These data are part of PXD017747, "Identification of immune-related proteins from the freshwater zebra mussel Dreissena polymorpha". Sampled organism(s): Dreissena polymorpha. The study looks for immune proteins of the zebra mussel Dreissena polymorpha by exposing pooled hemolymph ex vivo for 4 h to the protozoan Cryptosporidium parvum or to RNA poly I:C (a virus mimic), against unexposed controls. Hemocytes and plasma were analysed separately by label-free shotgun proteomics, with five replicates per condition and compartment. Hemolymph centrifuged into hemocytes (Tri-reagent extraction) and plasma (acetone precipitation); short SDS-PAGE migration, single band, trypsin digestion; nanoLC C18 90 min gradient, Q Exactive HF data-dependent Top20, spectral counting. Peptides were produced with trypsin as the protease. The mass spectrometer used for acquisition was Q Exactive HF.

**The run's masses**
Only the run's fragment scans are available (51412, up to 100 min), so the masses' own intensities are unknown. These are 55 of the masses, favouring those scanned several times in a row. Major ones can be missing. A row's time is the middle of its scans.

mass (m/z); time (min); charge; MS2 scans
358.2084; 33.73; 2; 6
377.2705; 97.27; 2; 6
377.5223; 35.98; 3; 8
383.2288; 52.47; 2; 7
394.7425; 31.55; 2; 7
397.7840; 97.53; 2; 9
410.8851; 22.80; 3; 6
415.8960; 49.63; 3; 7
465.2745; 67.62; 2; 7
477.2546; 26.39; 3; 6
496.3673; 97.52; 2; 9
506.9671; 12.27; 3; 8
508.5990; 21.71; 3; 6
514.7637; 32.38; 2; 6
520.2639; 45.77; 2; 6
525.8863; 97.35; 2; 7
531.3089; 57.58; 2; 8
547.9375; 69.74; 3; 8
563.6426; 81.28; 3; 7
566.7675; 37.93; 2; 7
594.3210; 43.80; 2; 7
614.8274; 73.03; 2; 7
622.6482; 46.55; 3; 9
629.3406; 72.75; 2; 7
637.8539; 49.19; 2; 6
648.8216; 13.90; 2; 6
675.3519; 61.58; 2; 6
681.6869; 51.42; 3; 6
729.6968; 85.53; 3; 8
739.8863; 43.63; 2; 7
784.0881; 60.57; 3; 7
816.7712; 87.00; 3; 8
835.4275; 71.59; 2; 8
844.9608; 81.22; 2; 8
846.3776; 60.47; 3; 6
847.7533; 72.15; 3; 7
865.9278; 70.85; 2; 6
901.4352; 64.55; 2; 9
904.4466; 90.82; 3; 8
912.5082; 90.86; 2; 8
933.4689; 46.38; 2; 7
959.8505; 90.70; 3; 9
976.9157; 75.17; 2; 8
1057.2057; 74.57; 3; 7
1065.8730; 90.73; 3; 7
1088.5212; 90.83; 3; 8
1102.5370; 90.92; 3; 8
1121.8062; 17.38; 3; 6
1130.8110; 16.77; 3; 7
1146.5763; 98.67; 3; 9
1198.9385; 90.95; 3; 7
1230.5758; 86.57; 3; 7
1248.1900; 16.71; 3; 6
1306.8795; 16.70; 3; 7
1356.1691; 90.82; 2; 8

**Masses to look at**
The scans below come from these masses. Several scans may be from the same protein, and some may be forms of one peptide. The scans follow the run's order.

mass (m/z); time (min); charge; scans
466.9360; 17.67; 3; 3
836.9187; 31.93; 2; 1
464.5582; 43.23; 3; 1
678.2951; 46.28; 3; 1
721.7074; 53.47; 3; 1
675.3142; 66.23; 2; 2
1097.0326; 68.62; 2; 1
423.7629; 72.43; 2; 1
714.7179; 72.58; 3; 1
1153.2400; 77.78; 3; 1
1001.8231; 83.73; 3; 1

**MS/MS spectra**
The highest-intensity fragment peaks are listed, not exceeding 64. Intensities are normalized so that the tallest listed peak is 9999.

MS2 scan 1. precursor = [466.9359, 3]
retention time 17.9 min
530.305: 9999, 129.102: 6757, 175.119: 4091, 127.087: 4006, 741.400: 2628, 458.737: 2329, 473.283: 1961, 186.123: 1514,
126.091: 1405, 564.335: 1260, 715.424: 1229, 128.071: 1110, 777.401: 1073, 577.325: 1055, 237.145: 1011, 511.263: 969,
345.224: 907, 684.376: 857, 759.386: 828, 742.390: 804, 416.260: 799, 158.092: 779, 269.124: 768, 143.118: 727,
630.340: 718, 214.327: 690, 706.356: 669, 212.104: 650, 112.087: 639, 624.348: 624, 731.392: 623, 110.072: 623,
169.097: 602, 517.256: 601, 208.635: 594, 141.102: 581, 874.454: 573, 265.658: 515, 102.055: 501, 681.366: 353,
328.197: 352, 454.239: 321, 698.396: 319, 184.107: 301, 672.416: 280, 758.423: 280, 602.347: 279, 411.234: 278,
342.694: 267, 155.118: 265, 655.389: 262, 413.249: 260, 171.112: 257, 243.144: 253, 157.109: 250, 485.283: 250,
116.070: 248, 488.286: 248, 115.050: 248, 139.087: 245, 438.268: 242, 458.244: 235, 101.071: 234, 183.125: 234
Interpretation: VIM[+15.9949]IPNLWIQR
Confidence: highly likely, 95%
Lower-ranked matches: none
Protein: G-protein coupled receptors family 1 profile domain-containing protein (DPMN_025205, A0A9D4LQZ8)
Peak labels:
530.305: 9999 <?>, 129.102: 6757 <?>, 175.119: 4091 <y1>, 127.087: 4006 <?>, 741.400: 2628 <?>, 458.737: 2329 <?>, 473.283: 1961 <b4>, 186.123: 1514 <?>,
126.091: 1405 <?>, 564.335: 1260 <?>, 715.424: 1229 <y5>, 128.071: 1110 <?>, 777.401: 1073 <?>, 577.325: 1055 <?>, 237.145: 1011 <?>, 511.263: 969 <?>,
345.224: 907 <?>, 684.376: 857 <b6>, 759.386: 828 <?>, 742.390: 804 <?>, 416.260: 799 <y3>, 158.092: 779 <y1-NH3>, 269.124: 768 <?>, 143.118: 727 <?>,
630.340: 718 <?>, 214.327: 690 <?>, 706.356: 669 <?>, 212.104: 650 <?>, 112.087: 639 <Imm-R-NH3>, 624.348: 624 <?>, 731.392: 623 <?>, 110.072: 623 <?>,
169.097: 602 <?>, 517.256: 601 <?>, 208.635: 594 <y3++>, 141.102: 581 <?>, 874.454: 573 <?>, 265.658: 515 <?>, 102.055: 501 <?>, 681.366: 353 <?>,
328.197: 352 <?>, 454.239: 321 <?>, 698.396: 319 <y5-NH3>, 184.107: 301 <?>, 672.416: 280 <?>, 758.423: 280 <?>, 602.347: 279 <y4>, 411.234: 278 <?>,
342.694: 267 <?>, 155.118: 265 <?>, 655.389: 262 <?>, 413.249: 260 <?>, 171.112: 257 <?>, 243.144: 253 <?>, 157.109: 250 <y1-H2O>, 485.283: 250 <?>,
116.070: 248 <?>, 488.286: 248 <?>, 115.050: 248 <?>, 139.087: 245 <?>, 438.268: 242 <?>, 458.244: 235 <?>, 101.071: 234 <Imm-Q>, 183.125: 234 <?>

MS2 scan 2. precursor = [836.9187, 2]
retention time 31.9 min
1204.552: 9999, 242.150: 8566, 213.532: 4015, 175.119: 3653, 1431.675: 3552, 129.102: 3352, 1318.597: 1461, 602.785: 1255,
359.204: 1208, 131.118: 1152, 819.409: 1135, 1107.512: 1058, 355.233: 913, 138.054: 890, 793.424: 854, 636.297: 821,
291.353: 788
Interpretation: IQLNPSSNSQSGTPSR
Confidence: highly likely, 90%
Lower-ranked matches: none
Protein: RanBP2-type domain-containing protein (DPMN_052053, A0A9D4CK61)
Peak labels:
1204.552: 9999 <y12>, 242.150: 8566 <b2>, 213.532: 4015 <?>, 175.119: 3653 <y1>, 1431.675: 3552 <y14>, 129.102: 3352 <?>, 1318.597: 1461 <y13>, 602.785: 1255 <y12++>,
359.204: 1208 <y3>, 131.118: 1152 <?>, 819.409: 1135 <?>, 1107.512: 1058 <y11>, 355.233: 913 <b3>, 138.054: 890 <?>, 793.424: 854 <?>, 636.297: 821 <?>,
291.353: 788 <?>

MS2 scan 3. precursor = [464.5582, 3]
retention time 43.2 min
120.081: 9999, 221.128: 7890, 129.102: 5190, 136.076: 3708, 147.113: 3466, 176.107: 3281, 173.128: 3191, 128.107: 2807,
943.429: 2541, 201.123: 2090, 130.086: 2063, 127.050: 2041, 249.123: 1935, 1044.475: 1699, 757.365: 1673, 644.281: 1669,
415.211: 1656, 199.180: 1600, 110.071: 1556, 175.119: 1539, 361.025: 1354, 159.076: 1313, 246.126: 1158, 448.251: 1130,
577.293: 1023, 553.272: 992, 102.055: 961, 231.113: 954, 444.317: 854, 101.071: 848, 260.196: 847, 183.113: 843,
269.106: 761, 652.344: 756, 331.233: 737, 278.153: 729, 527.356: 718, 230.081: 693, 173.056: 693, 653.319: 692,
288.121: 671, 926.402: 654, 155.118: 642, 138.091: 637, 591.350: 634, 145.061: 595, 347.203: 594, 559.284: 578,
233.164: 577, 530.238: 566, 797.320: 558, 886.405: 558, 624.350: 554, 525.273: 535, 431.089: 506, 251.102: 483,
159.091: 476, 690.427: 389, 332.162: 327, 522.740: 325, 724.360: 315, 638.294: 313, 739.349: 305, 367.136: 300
Interpretation: VTFTGELNDHMK
Confidence: almost certain, 99%
Lower-ranked matches: none
Protein: Aminopeptidase (DPMN_188354, A0A9D4DQQ9)
Peak labels:
120.081: 9999 <Imm-F>, 221.128: 7890 <?>, 129.102: 5190 <y1-H2O>, 136.076: 3708 <?>, 147.113: 3466 <y1>, 176.107: 3281 <?>, 173.128: 3191 <a2>, 128.107: 2807 <?>,
943.429: 2541 <y8>, 201.123: 2090 <b2>, 130.086: 2063 <y1-NH3>, 127.050: 2041 <?>, 249.123: 1935 <?>, 1044.475: 1699 <y9>, 757.365: 1673 <y6>, 644.281: 1669 <y5>,
415.211: 1656 <y3>, 199.180: 1600 <?>, 110.071: 1556 <Imm-H>, 175.119: 1539 <?>, 361.025: 1354 <?>, 159.076: 1313 <?>, 246.126: 1158 <?>, 448.251: 1130 <?>,
577.293: 1023 <?>, 553.272: 992 <?>, 102.055: 961 <Imm-E>, 231.113: 954 <?>, 444.317: 854 <?>, 101.071: 848 <?>, 260.196: 847 <?>, 183.113: 843 <b2-H2O>,
269.106: 761 <?>, 652.344: 756 <?>, 331.233: 737 <?>, 278.153: 729 <y2>, 527.356: 718 <?>, 230.081: 693 <?>, 173.056: 693 <?>, 653.319: 692 <?>,
288.121: 671 <?>, 926.402: 654 <y8-NH3>, 155.118: 642 <?>, 138.091: 637 <?>, 591.350: 634 <?>, 145.061: 595 <?>, 347.203: 594 <?>, 559.284: 578 <?>,
233.164: 577 <?>, 530.238: 566 <y4>, 797.320: 558 <?>, 886.405: 558 <y7>, 624.350: 554 <?>, 525.273: 535 <?>, 431.089: 506 <?>, 251.102: 483 <?>,
159.091: 476 <?>, 690.427: 389 <?>, 332.162: 327 <?>, 522.740: 325 <y9++>, 724.360: 315 <?>, 638.294: 313 <?>, 739.349: 305 <y6-H2O>, 367.136: 300 <NDH internal>

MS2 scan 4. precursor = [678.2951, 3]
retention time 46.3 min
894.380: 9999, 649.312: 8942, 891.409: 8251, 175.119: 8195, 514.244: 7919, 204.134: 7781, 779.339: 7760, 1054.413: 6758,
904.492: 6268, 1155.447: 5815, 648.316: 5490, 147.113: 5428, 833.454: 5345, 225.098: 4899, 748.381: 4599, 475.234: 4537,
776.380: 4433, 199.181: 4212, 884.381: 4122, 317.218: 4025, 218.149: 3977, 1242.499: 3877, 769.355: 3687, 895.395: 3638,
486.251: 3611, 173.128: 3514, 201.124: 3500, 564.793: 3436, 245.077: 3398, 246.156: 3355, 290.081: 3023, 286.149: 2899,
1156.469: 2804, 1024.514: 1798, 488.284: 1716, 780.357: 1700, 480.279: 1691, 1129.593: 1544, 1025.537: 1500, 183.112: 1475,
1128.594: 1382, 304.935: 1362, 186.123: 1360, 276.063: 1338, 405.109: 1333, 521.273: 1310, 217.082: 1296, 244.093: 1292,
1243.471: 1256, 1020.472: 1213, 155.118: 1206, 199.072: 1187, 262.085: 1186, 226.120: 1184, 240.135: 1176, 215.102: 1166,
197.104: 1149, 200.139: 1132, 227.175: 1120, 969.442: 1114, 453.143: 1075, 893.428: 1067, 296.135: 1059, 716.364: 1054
Interpretation: REPM[+15.9949]FVDEQDC[+57.0215]EYLGK via the M+1 peak
Confidence: about even, 60%
Lower-ranked matches: REPM[+15.9949]FVDEQ[+0.9840]DC[+57.0215]EYLGK (less likely, 30%)
Protein: Uncharacterized protein (DPMN_116263, A0A9D4QTE2)
Peak labels for the leading candidate:
894.380: 9999 <?>, 649.312: 8942 <?>, 891.409: 8251 <b7>, 175.119: 8195 <?>, 514.244: 7919 <?>, 204.134: 7781 <y2>, 779.339: 7760 <?>, 1054.413: 6758 <?>,
904.492: 6268 <?>, 1155.447: 5815 <?>, 648.316: 5490 <?>, 147.113: 5428 <y1>, 833.454: 5345 <?>, 225.098: 4899 <?>, 748.381: 4599 <a6>, 475.234: 4537 <?>,
776.380: 4433 <b6>, 199.181: 4212 <?>, 884.381: 4122 <y7>, 317.218: 4025 <y3>, 218.149: 3977 <?>, 1242.499: 3877 <?>, 769.355: 3687 <y6>, 895.395: 3638 <?>,
486.251: 3611 <?>, 173.128: 3514 <?>, 201.124: 3500 <?>, 564.793: 3436 <?>, 245.077: 3398 <?>, 246.156: 3355 <?>, 290.081: 3023 <?>, 286.149: 2899 <b2>,
1156.469: 2804 <?>, 1024.514: 1798 <?>, 488.284: 1716 <?>, 780.357: 1700 <?>, 480.279: 1691 <y4>, 1129.593: 1544 <?>, 1025.537: 1500 <?>, 183.112: 1475 <?>,
1128.594: 1382 <?>, 304.935: 1362 <?>, 186.123: 1360 <y2-H2O>, 276.063: 1338 <?>, 405.109: 1333 <DC[+57.0215]E internal>, 521.273: 1310 <?>, 217.082: 1296 <?>, 244.093: 1292 <?>,
1243.471: 1256 <?>, 1020.472: 1213 <?>, 155.118: 1206 <?>, 199.072: 1187 <?>, 262.085: 1186 <?>, 226.120: 1184 <?>, 240.135: 1176 <?>, 215.102: 1166 <?>,
197.104: 1149 <?>, 200.139: 1132 <?>, 227.175: 1120 <?>, 969.442: 1114 <?>, 453.143: 1075 <C[+57.0215]EY internal>, 893.428: 1067 <?>, 296.135: 1059 <?>, 716.364: 1054 <?>

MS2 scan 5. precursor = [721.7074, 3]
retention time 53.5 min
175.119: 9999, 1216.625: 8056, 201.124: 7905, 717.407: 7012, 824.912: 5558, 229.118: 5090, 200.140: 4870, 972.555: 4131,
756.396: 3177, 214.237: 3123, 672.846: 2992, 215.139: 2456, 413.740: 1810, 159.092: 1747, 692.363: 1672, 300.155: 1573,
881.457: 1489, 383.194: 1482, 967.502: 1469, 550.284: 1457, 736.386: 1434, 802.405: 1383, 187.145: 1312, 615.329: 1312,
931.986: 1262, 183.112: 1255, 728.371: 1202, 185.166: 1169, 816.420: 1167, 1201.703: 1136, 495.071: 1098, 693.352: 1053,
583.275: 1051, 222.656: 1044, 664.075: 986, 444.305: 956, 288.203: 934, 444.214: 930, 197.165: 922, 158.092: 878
Interpretation: DLATIHQLC[+57.0215]ATHLEDLRR via the M+1 peak
Confidence: almost certain, 99%
Lower-ranked matches: none
Protein: Ras GTPase-activating protein 1 (DPMN_111117, A0A9D4KEG4)
Peak labels:
175.119: 9999 <y1>, 1216.625: 8056 <?>, 201.124: 7905 <a2>, 717.407: 7012 <?>, 824.912: 5558 <y13++>, 229.118: 5090 <b2>, 200.140: 4870 <?>, 972.555: 4131 <?>,
756.396: 3177 <y12++>, 214.237: 3123 <?>, 672.846: 2992 <?>, 215.139: 2456 <TI internal>, 413.740: 1810 <?>, 159.092: 1747 <?>, 692.363: 1672 <y11++>, 300.155: 1573 <b3>,
881.457: 1489 <y14++>, 383.194: 1482 <b4-H2O>, 967.502: 1469 <y16++>, 550.284: 1457 <?>, 736.386: 1434 <?>, 802.405: 1383 <b14++>, 187.145: 1312 <TI-CO internal>, 615.329: 1312 <?>,
931.986: 1262 <y15++>, 183.112: 1255 <?>, 728.371: 1202 <?>, 185.166: 1169 <?>, 816.420: 1167 <y13-NH3++>, 1201.703: 1136 <?>, 495.071: 1098 <?>, 693.352: 1053 <?>,
583.275: 1051 <?>, 222.656: 1044 <y3++>, 664.075: 986 <?>, 444.305: 956 <y3>, 288.203: 934 <?>, 444.214: 930 <?>, 197.165: 922 <?>, 158.092: 878 <y1-NH3>

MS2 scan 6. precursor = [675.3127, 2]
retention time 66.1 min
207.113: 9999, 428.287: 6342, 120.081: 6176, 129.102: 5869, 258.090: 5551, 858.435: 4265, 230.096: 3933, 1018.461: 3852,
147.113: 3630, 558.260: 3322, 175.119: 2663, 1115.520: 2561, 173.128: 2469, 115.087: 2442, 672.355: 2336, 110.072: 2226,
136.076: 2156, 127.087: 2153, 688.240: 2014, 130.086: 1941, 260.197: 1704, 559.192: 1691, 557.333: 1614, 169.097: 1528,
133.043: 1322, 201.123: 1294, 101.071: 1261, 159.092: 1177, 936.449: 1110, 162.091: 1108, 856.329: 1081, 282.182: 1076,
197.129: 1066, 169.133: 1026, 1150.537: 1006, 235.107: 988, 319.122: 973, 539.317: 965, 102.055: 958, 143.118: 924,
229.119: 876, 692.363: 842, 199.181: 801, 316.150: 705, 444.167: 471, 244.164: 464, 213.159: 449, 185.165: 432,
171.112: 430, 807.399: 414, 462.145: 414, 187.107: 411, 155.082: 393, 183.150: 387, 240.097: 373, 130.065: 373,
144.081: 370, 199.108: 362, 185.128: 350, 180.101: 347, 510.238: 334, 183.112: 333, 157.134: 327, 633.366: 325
Interpretation: SFPC[+57.0215]WDEPALK
Confidence: almost certain, 99%
Lower-ranked matches: none
Protein: Aminopeptidase (DPMN_188354, A0A9D4DQQ9)
Peak labels:
207.113: 9999 <a2>, 428.287: 6342 <y4>, 120.081: 6176 <Imm-F>, 129.102: 5869 <y1-H2O>, 258.090: 5551 <PC[+57.0215] internal>, 858.435: 4265 <y7>, 230.096: 3933 <PC[+57.0215]-CO internal>, 1018.461: 3852 <y8>,
147.113: 3630 <y1>, 558.260: 3322 <y9++>, 175.119: 2663 <?>, 1115.520: 2561 <y9>, 173.128: 2469 <?>, 115.087: 2442 <?>, 672.355: 2336 <y6>, 110.072: 2226 <?>,
136.076: 2156 <?>, 127.087: 2153 <?>, 688.240: 2014 <PC[+57.0215]WDE internal>, 130.086: 1941 <y1-NH3>, 260.197: 1704 <y2>, 559.192: 1691 <?>, 557.333: 1614 <y5>, 169.097: 1528 <PA internal>,
133.043: 1322 <Imm-C(cam)>, 201.123: 1294 <?>, 101.071: 1261 <?>, 159.092: 1177 <Imm-W>, 936.449: 1110 <?>, 162.091: 1108 <?>, 856.329: 1081 <?>, 282.182: 1076 <PAL internal>,
197.129: 1066 <?>, 169.133: 1026 <?>, 1150.537: 1006 <?>, 235.107: 988 <b2>, 319.122: 973 <?>, 539.317: 965 <y5-H2O>, 102.055: 958 <Imm-E>, 143.118: 924 <?>,
229.119: 876 <?>, 692.363: 842 <?>, 199.181: 801 <?>, 316.150: 705 <?>, 444.167: 471 <PC[+57.0215]W internal>, 244.164: 464 <?>, 213.159: 449 <?>, 185.165: 432 <?>,
171.112: 430 <?>, 807.399: 414 <?>, 462.145: 414 <C[+57.0215]WD internal>, 187.107: 411 <?>, 155.082: 393 <?>, 183.150: 387 <?>, 240.097: 373 <?>, 130.065: 373 <?>,
144.081: 370 <?>, 199.108: 362 <?>, 185.128: 350 <AL internal>, 180.101: 347 <?>, 510.238: 334 <?>, 183.112: 333 <?>, 157.134: 327 <AL-CO internal>, 633.366: 325 <?>

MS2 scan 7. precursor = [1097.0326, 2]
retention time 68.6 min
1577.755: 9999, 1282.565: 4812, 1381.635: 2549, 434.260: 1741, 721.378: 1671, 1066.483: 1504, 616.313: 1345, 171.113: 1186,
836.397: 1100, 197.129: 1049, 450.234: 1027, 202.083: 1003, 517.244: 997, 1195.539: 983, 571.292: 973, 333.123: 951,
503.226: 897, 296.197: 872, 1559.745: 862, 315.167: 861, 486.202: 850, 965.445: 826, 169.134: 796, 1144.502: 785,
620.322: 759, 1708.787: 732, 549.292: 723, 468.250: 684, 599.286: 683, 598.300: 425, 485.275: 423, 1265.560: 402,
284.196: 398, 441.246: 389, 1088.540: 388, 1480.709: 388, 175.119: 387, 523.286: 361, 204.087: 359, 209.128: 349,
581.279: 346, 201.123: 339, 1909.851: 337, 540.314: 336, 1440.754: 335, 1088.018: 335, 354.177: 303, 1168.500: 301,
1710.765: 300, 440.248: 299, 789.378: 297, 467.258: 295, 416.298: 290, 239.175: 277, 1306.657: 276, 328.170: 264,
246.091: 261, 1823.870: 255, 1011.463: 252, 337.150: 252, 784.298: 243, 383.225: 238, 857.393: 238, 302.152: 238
Interpretation: VALSNMPVVSETEDTADSSLK
Confidence: almost certain, 99%
Lower-ranked matches: none
Protein: Aminopeptidase (DPMN_188354, A0A9D4DQQ9)
Peak labels:
1577.755: 9999 <y15>, 1282.565: 4812 <y12>, 1381.635: 2549 <y13>, 434.260: 1741 <y4>, 721.378: 1671 <y7>, 1066.483: 1504 <y10>, 616.313: 1345 <b6>, 171.113: 1186 <b2>,
836.397: 1100 <y8>, 197.129: 1049 <PV internal>, 450.234: 1027 <?>, 202.083: 1003 <SN internal>, 517.244: 997 <?>, 1195.539: 983 <y11>, 571.292: 973 <?>, 333.123: 951 <SNM internal>,
503.226: 897 <?>, 296.197: 872 <PVV internal>, 1559.745: 862 <y15-H2O>, 315.167: 861 <LSN internal>, 486.202: 850 <?>, 965.445: 826 <y9>, 169.134: 796 <PV-CO internal>, 1144.502: 785 <?>,
620.322: 759 <y6>, 1708.787: 732 <y16>, 549.292: 723 <y5>, 468.250: 684 <b5-NH3>, 599.286: 683 <b6-NH3>, 598.300: 425 <b6-H2O>, 485.275: 423 <b5>, 1265.560: 402 <y12-NH3>,
284.196: 398 <b3>, 441.246: 389 <?>, 1088.540: 388 <prec-NH3++>, 1480.709: 388 <y14>, 175.119: 387 <?>, 523.286: 361 <?>, 204.087: 359 <?>, 209.128: 349 <?>,
581.279: 346 <?>, 201.123: 339 <LS internal>, 1909.851: 337 <y18>, 540.314: 336 <?>, 1440.754: 335 <?>, 1088.018: 335 <prec-H2O++>, 354.177: 303 <?>, 1168.500: 301 <?>,
1710.765: 300 <?>, 440.248: 299 <?>, 789.378: 297 <y15++>, 467.258: 295 <b5-H2O>, 416.298: 290 <?>, 239.175: 277 <?>, 1306.657: 276 <?>, 328.170: 264 <MPV internal>,
246.091: 261 <NM internal>, 1823.870: 255 <?>, 1011.463: 252 <?>, 337.150: 252 <?>, 784.298: 243 <?>, 383.225: 238 <?>, 857.393: 238 <?>, 302.152: 238 <?>

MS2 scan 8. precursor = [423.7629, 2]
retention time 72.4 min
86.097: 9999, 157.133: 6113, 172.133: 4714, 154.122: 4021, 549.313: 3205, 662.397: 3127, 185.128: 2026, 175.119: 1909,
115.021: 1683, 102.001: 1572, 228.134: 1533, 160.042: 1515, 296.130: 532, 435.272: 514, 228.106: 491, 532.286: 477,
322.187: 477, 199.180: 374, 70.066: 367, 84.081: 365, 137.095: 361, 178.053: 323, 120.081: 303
Interpretation: ALLNLFR
Confidence: almost certain, 99%
Lower-ranked matches: none
Protein: Ras GTPase-activating protein 1 (DPMN_111117, A0A9D4KEG4)
Peak labels:
86.097: 9999 <Imm-L/I>, 157.133: 6113 <a2>, 172.133: 4714 <?>, 154.122: 4021 <?>, 549.313: 3205 <y4>, 662.397: 3127 <y5>, 185.128: 2026 <b2>, 175.119: 1909 <y1>,
115.021: 1683 <?>, 102.001: 1572 <?>, 228.134: 1533 <LN internal>, 160.042: 1515 <?>, 296.130: 532 <?>, 435.272: 514 <y3>, 228.106: 491 <?>, 532.286: 477 <y4-NH3>,
322.187: 477 <y2>, 199.180: 374 <?>, 70.066: 367 <?>, 84.081: 365 <?>, 137.095: 361 <?>, 178.053: 323 <?>, 120.081: 303 <Imm-F>

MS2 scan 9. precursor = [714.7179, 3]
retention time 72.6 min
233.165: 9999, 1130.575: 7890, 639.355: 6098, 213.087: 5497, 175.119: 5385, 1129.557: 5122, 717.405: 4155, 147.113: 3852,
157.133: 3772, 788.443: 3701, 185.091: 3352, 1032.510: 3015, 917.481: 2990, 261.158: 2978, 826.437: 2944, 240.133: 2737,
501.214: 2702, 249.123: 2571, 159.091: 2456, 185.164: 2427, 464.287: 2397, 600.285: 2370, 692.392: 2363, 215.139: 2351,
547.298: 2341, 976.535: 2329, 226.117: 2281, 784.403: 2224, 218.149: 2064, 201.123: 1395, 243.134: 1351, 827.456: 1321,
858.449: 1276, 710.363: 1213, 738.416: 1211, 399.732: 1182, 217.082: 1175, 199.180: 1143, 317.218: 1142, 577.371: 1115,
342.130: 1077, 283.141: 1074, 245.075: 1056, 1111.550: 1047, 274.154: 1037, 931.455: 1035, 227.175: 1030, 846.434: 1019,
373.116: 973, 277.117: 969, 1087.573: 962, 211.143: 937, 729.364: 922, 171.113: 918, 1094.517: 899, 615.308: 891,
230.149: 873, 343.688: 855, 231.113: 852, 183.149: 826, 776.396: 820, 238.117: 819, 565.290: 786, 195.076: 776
Interpretation: ALPDC[+57.0215]KVIIPDEAGLC[+57.0215]VLR via the M+3 peak
Confidence: highly likely, 90%
Lower-ranked matches: none
Protein: Uncharacterized protein (DPMN_116263, A0A9D4QTE2)
Peak labels:
233.165: 9999 <?>, 1130.575: 7890 <?>, 639.355: 6098 <?>, 213.087: 5497 <?>, 175.119: 5385 <y1>, 1129.557: 5122 <y10>, 717.405: 4155 <y6>, 147.113: 3852 <?>,
157.133: 3772 <a2>, 788.443: 3701 <y7>, 185.091: 3352 <?>, 1032.510: 3015 <y9>, 917.481: 2990 <y8>, 261.158: 2978 <?>, 826.437: 2944 <?>, 240.133: 2737 <?>,
501.214: 2702 <PDC[+57.0215]K internal>, 249.123: 2571 <?>, 159.091: 2456 <?>, 185.164: 2427 <?>, 464.287: 2397 <?>, 600.285: 2370 <?>, 692.392: 2363 <?>, 215.139: 2351 <?>,
547.298: 2341 <y4>, 976.535: 2329 <?>, 226.117: 2281 <?>, 784.403: 2224 <b7>, 218.149: 2064 <?>, 201.123: 1395 <?>, 243.134: 1351 <?>, 827.456: 1321 <?>,
858.449: 1276 <?>, 710.363: 1213 <?>, 738.416: 1211 <?>, 399.732: 1182 <?>, 217.082: 1175 <?>, 199.180: 1143 <?>, 317.218: 1142 <?>, 577.371: 1115 <?>,
342.130: 1077 <PDE internal>, 283.141: 1074 <?>, 245.075: 1056 <?>, 1111.550: 1047 <y10-H2O>, 274.154: 1037 <y4++>, 931.455: 1035 <?>, 227.175: 1030 <?>, 846.434: 1019 <?>,
373.116: 973 <PDC[+57.0215] internal>, 277.117: 969 <?>, 1087.573: 962 <?>, 211.143: 937 <?>, 729.364: 922 <?>, 171.113: 918 <?>, 1094.517: 899 <?>, 615.308: 891 <?>,
230.149: 873 <?>, 343.688: 855 <?>, 231.113: 852 <?>, 183.149: 826 <?>, 776.396: 820 <?>, 238.117: 819 <?>, 565.290: 786 <y10++>, 195.076: 776 <?>

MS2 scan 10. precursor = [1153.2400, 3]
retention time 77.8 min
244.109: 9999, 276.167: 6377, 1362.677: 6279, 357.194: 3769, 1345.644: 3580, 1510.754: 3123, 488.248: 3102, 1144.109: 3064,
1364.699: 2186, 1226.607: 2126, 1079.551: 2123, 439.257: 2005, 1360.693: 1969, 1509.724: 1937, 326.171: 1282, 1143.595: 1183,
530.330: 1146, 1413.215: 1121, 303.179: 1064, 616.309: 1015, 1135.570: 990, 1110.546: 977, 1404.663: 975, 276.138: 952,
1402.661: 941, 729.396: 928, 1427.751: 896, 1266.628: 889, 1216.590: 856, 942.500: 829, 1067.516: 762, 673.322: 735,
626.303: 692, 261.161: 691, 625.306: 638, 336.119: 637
Interpretation: GWIFQPATNQNIAYQNVFPGEHNVLQPDTR via the M+3 peak
Confidence: more likely than not, 80%
Lower-ranked matches: none
Protein: RanBP2-type domain-containing protein (DPMN_052053, A0A9D4CK61), if the peptide is right
Peak labels:
244.109: 9999 <b2>, 276.167: 6377 <y2>, 1362.677: 6279 <y12>, 357.194: 3769 <b3>, 1345.644: 3580 <y12-NH3>, 1510.754: 3123 <?>, 488.248: 3102 <y4>, 1144.109: 3064 <?>,
1364.699: 2186 <?>, 1226.607: 2126 <?>, 1079.551: 2123 <y9>, 439.257: 2005 <?>, 1360.693: 1969 <?>, 1509.724: 1937 <?>, 326.171: 1282 <?>, 1143.595: 1183 <?>,
530.330: 1146 <?>, 1413.215: 1121 <?>, 303.179: 1064 <?>, 616.309: 1015 <y5>, 1135.570: 990 <?>, 1110.546: 977 <?>, 1404.663: 975 <?>, 276.138: 952 <?>,
1402.661: 941 <?>, 729.396: 928 <y6>, 1427.751: 896 <?>, 1266.628: 889 <?>, 1216.590: 856 <?>, 942.500: 829 <y8>, 1067.516: 762 <?>, 673.322: 735 <y12-NH3++>,
626.303: 692 <?>, 261.161: 691 <IF internal>, 625.306: 638 <?>, 336.119: 637 <?>

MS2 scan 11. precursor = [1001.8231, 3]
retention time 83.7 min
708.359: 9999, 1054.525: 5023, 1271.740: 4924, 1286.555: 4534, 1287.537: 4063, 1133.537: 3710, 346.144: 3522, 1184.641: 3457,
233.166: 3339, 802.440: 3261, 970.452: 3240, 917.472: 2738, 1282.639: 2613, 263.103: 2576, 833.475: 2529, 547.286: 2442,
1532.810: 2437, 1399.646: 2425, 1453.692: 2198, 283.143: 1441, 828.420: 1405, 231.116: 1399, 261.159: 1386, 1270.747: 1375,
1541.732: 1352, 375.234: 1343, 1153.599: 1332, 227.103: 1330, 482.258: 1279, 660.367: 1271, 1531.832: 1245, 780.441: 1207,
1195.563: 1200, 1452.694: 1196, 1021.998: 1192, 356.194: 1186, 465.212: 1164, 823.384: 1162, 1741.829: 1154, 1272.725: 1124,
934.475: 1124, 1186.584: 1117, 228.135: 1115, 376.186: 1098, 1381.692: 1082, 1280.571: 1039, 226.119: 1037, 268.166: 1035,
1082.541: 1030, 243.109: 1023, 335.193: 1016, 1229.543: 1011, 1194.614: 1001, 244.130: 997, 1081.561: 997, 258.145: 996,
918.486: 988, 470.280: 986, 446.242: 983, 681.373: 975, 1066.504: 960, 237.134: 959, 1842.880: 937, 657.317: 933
Interpretation: MVDFLNQLSITEAC[+57.0215]VEVHDAAIGDLSR
Confidence: almost certain, 99%
Lower-ranked matches: none
Protein: Ras GTPase-activating protein 1 (DPMN_111117, A0A9D4KEG4)
Peak labels:
708.359: 9999 <?>, 1054.525: 5023 <y10>, 1271.740: 4924 <?>, 1286.555: 4534 <?>, 1287.537: 4063 <?>, 1133.537: 3710 <?>, 346.144: 3522 <b3>, 1184.641: 3457 <?>,
233.166: 3339 <?>, 802.440: 3261 <y8>, 970.452: 3240 <?>, 917.472: 2738 <y9>, 1282.639: 2613 <y12>, 263.103: 2576 <?>, 833.475: 2529 <?>, 547.286: 2442 <y5>,
1532.810: 2437 <?>, 1399.646: 2425 <?>, 1453.692: 2198 <?>, 283.143: 1441 <?>, 828.420: 1405 <?>, 231.116: 1399 <b2>, 261.159: 1386 <?>, 1270.747: 1375 <?>,
1541.732: 1352 <y14>, 375.234: 1343 <y3>, 1153.599: 1332 <y11>, 227.103: 1330 <?>, 482.258: 1279 <?>, 660.367: 1271 <y6>, 1531.832: 1245 <?>, 780.441: 1207 <?>,
1195.563: 1200 <?>, 1452.694: 1196 <?>, 1021.998: 1192 <y19++>, 356.194: 1186 <LNQ internal>, 465.212: 1164 <?>, 823.384: 1162 <?>, 1741.829: 1154 <y16>, 1272.725: 1124 <?>,
934.475: 1124 <?>, 1186.584: 1117 <?>, 228.135: 1115 <?>, 376.186: 1098 <DFL internal>, 1381.692: 1082 <y13>, 1280.571: 1039 <?>, 226.119: 1037 <?>, 268.166: 1035 <?>,
1082.541: 1030 <?>, 243.109: 1023 <?>, 335.193: 1016 <?>, 1229.543: 1011 <?>, 1194.614: 1001 <?>, 244.130: 997 <?>, 1081.561: 997 <?>, 258.145: 996 <?>,
918.486: 988 <?>, 470.280: 986 <?>, 446.242: 983 <?>, 681.373: 975 <?>, 1066.504: 960 <?>, 237.134: 959 <?>, 1842.880: 937 <y17>, 657.317: 933 <?>

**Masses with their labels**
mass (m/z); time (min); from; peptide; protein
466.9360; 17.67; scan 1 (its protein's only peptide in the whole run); VIM[+15.9949]IPNLWIQR; G-protein coupled receptors family 1 profile domain-containing protein (A0A9D4LQZ8) (rests on one peptide)
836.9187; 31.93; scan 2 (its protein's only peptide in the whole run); IQLNPSSNSQSGTPSR; RanBP2-type domain-containing protein (A0A9D4CK61) (rests on one peptide)
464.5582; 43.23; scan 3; VTFTGELNDHMK; Aminopeptidase (A0A9D4DQQ9)
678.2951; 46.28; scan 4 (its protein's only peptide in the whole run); REPM[+15.9949]FVDEQDC[+57.0215]EYLGK via the M+1 peak (uncertain); Uncharacterized protein (A0A9D4QTE2) (rests on one peptide)
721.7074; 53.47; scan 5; DLATIHQLC[+57.0215]ATHLEDLRR via the M+1 peak; Ras GTPase-activating protein 1 (A0A9D4KEG4)
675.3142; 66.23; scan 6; SFPC[+57.0215]WDEPALK; Aminopeptidase (A0A9D4DQQ9)
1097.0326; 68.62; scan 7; VALSNMPVVSETEDTADSSLK; Aminopeptidase (A0A9D4DQQ9)
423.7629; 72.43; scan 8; ALLNLFR; Ras GTPase-activating protein 1 (A0A9D4KEG4)
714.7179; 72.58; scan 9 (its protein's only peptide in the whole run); ALPDC[+57.0215]KVIIPDEAGLC[+57.0215]VLR via the M+3 peak; Uncharacterized protein (A0A9D4QTE2) (rests on one peptide)
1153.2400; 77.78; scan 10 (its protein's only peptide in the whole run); GWIFQPATNQNIAYQNVFPGEHNVLQPDTR via the M+3 peak (uncertain); RanBP2-type domain-containing protein (A0A9D4CK61), if the peptide is right (rests on one peptide)
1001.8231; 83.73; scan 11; MVDFLNQLSITEAC[+57.0215]VEVHDAAIGDLSR; Ras GTPase-activating protein 1 (A0A9D4KEG4)

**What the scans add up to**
- Scans 3, 6 and 7: 3 peptides of Aminopeptidase (DPMN_188354, A0A9D4DQQ9). These scans cover residues 185-196, 226-236 and 250-270 of its 757 residues.
- Scans 4 and 9: 2 peptides of Uncharacterized protein (DPMN_116263, A0A9D4QTE2). These scans cover residues 168-186 and 278-293 of its 338 residues.
- Scans 5, 8 and 11: 3 peptides of Ras GTPase-activating protein 1 (DPMN_111117, A0A9D4KEG4). These scans cover residues 269-275 and 479-523 of its 555 residues.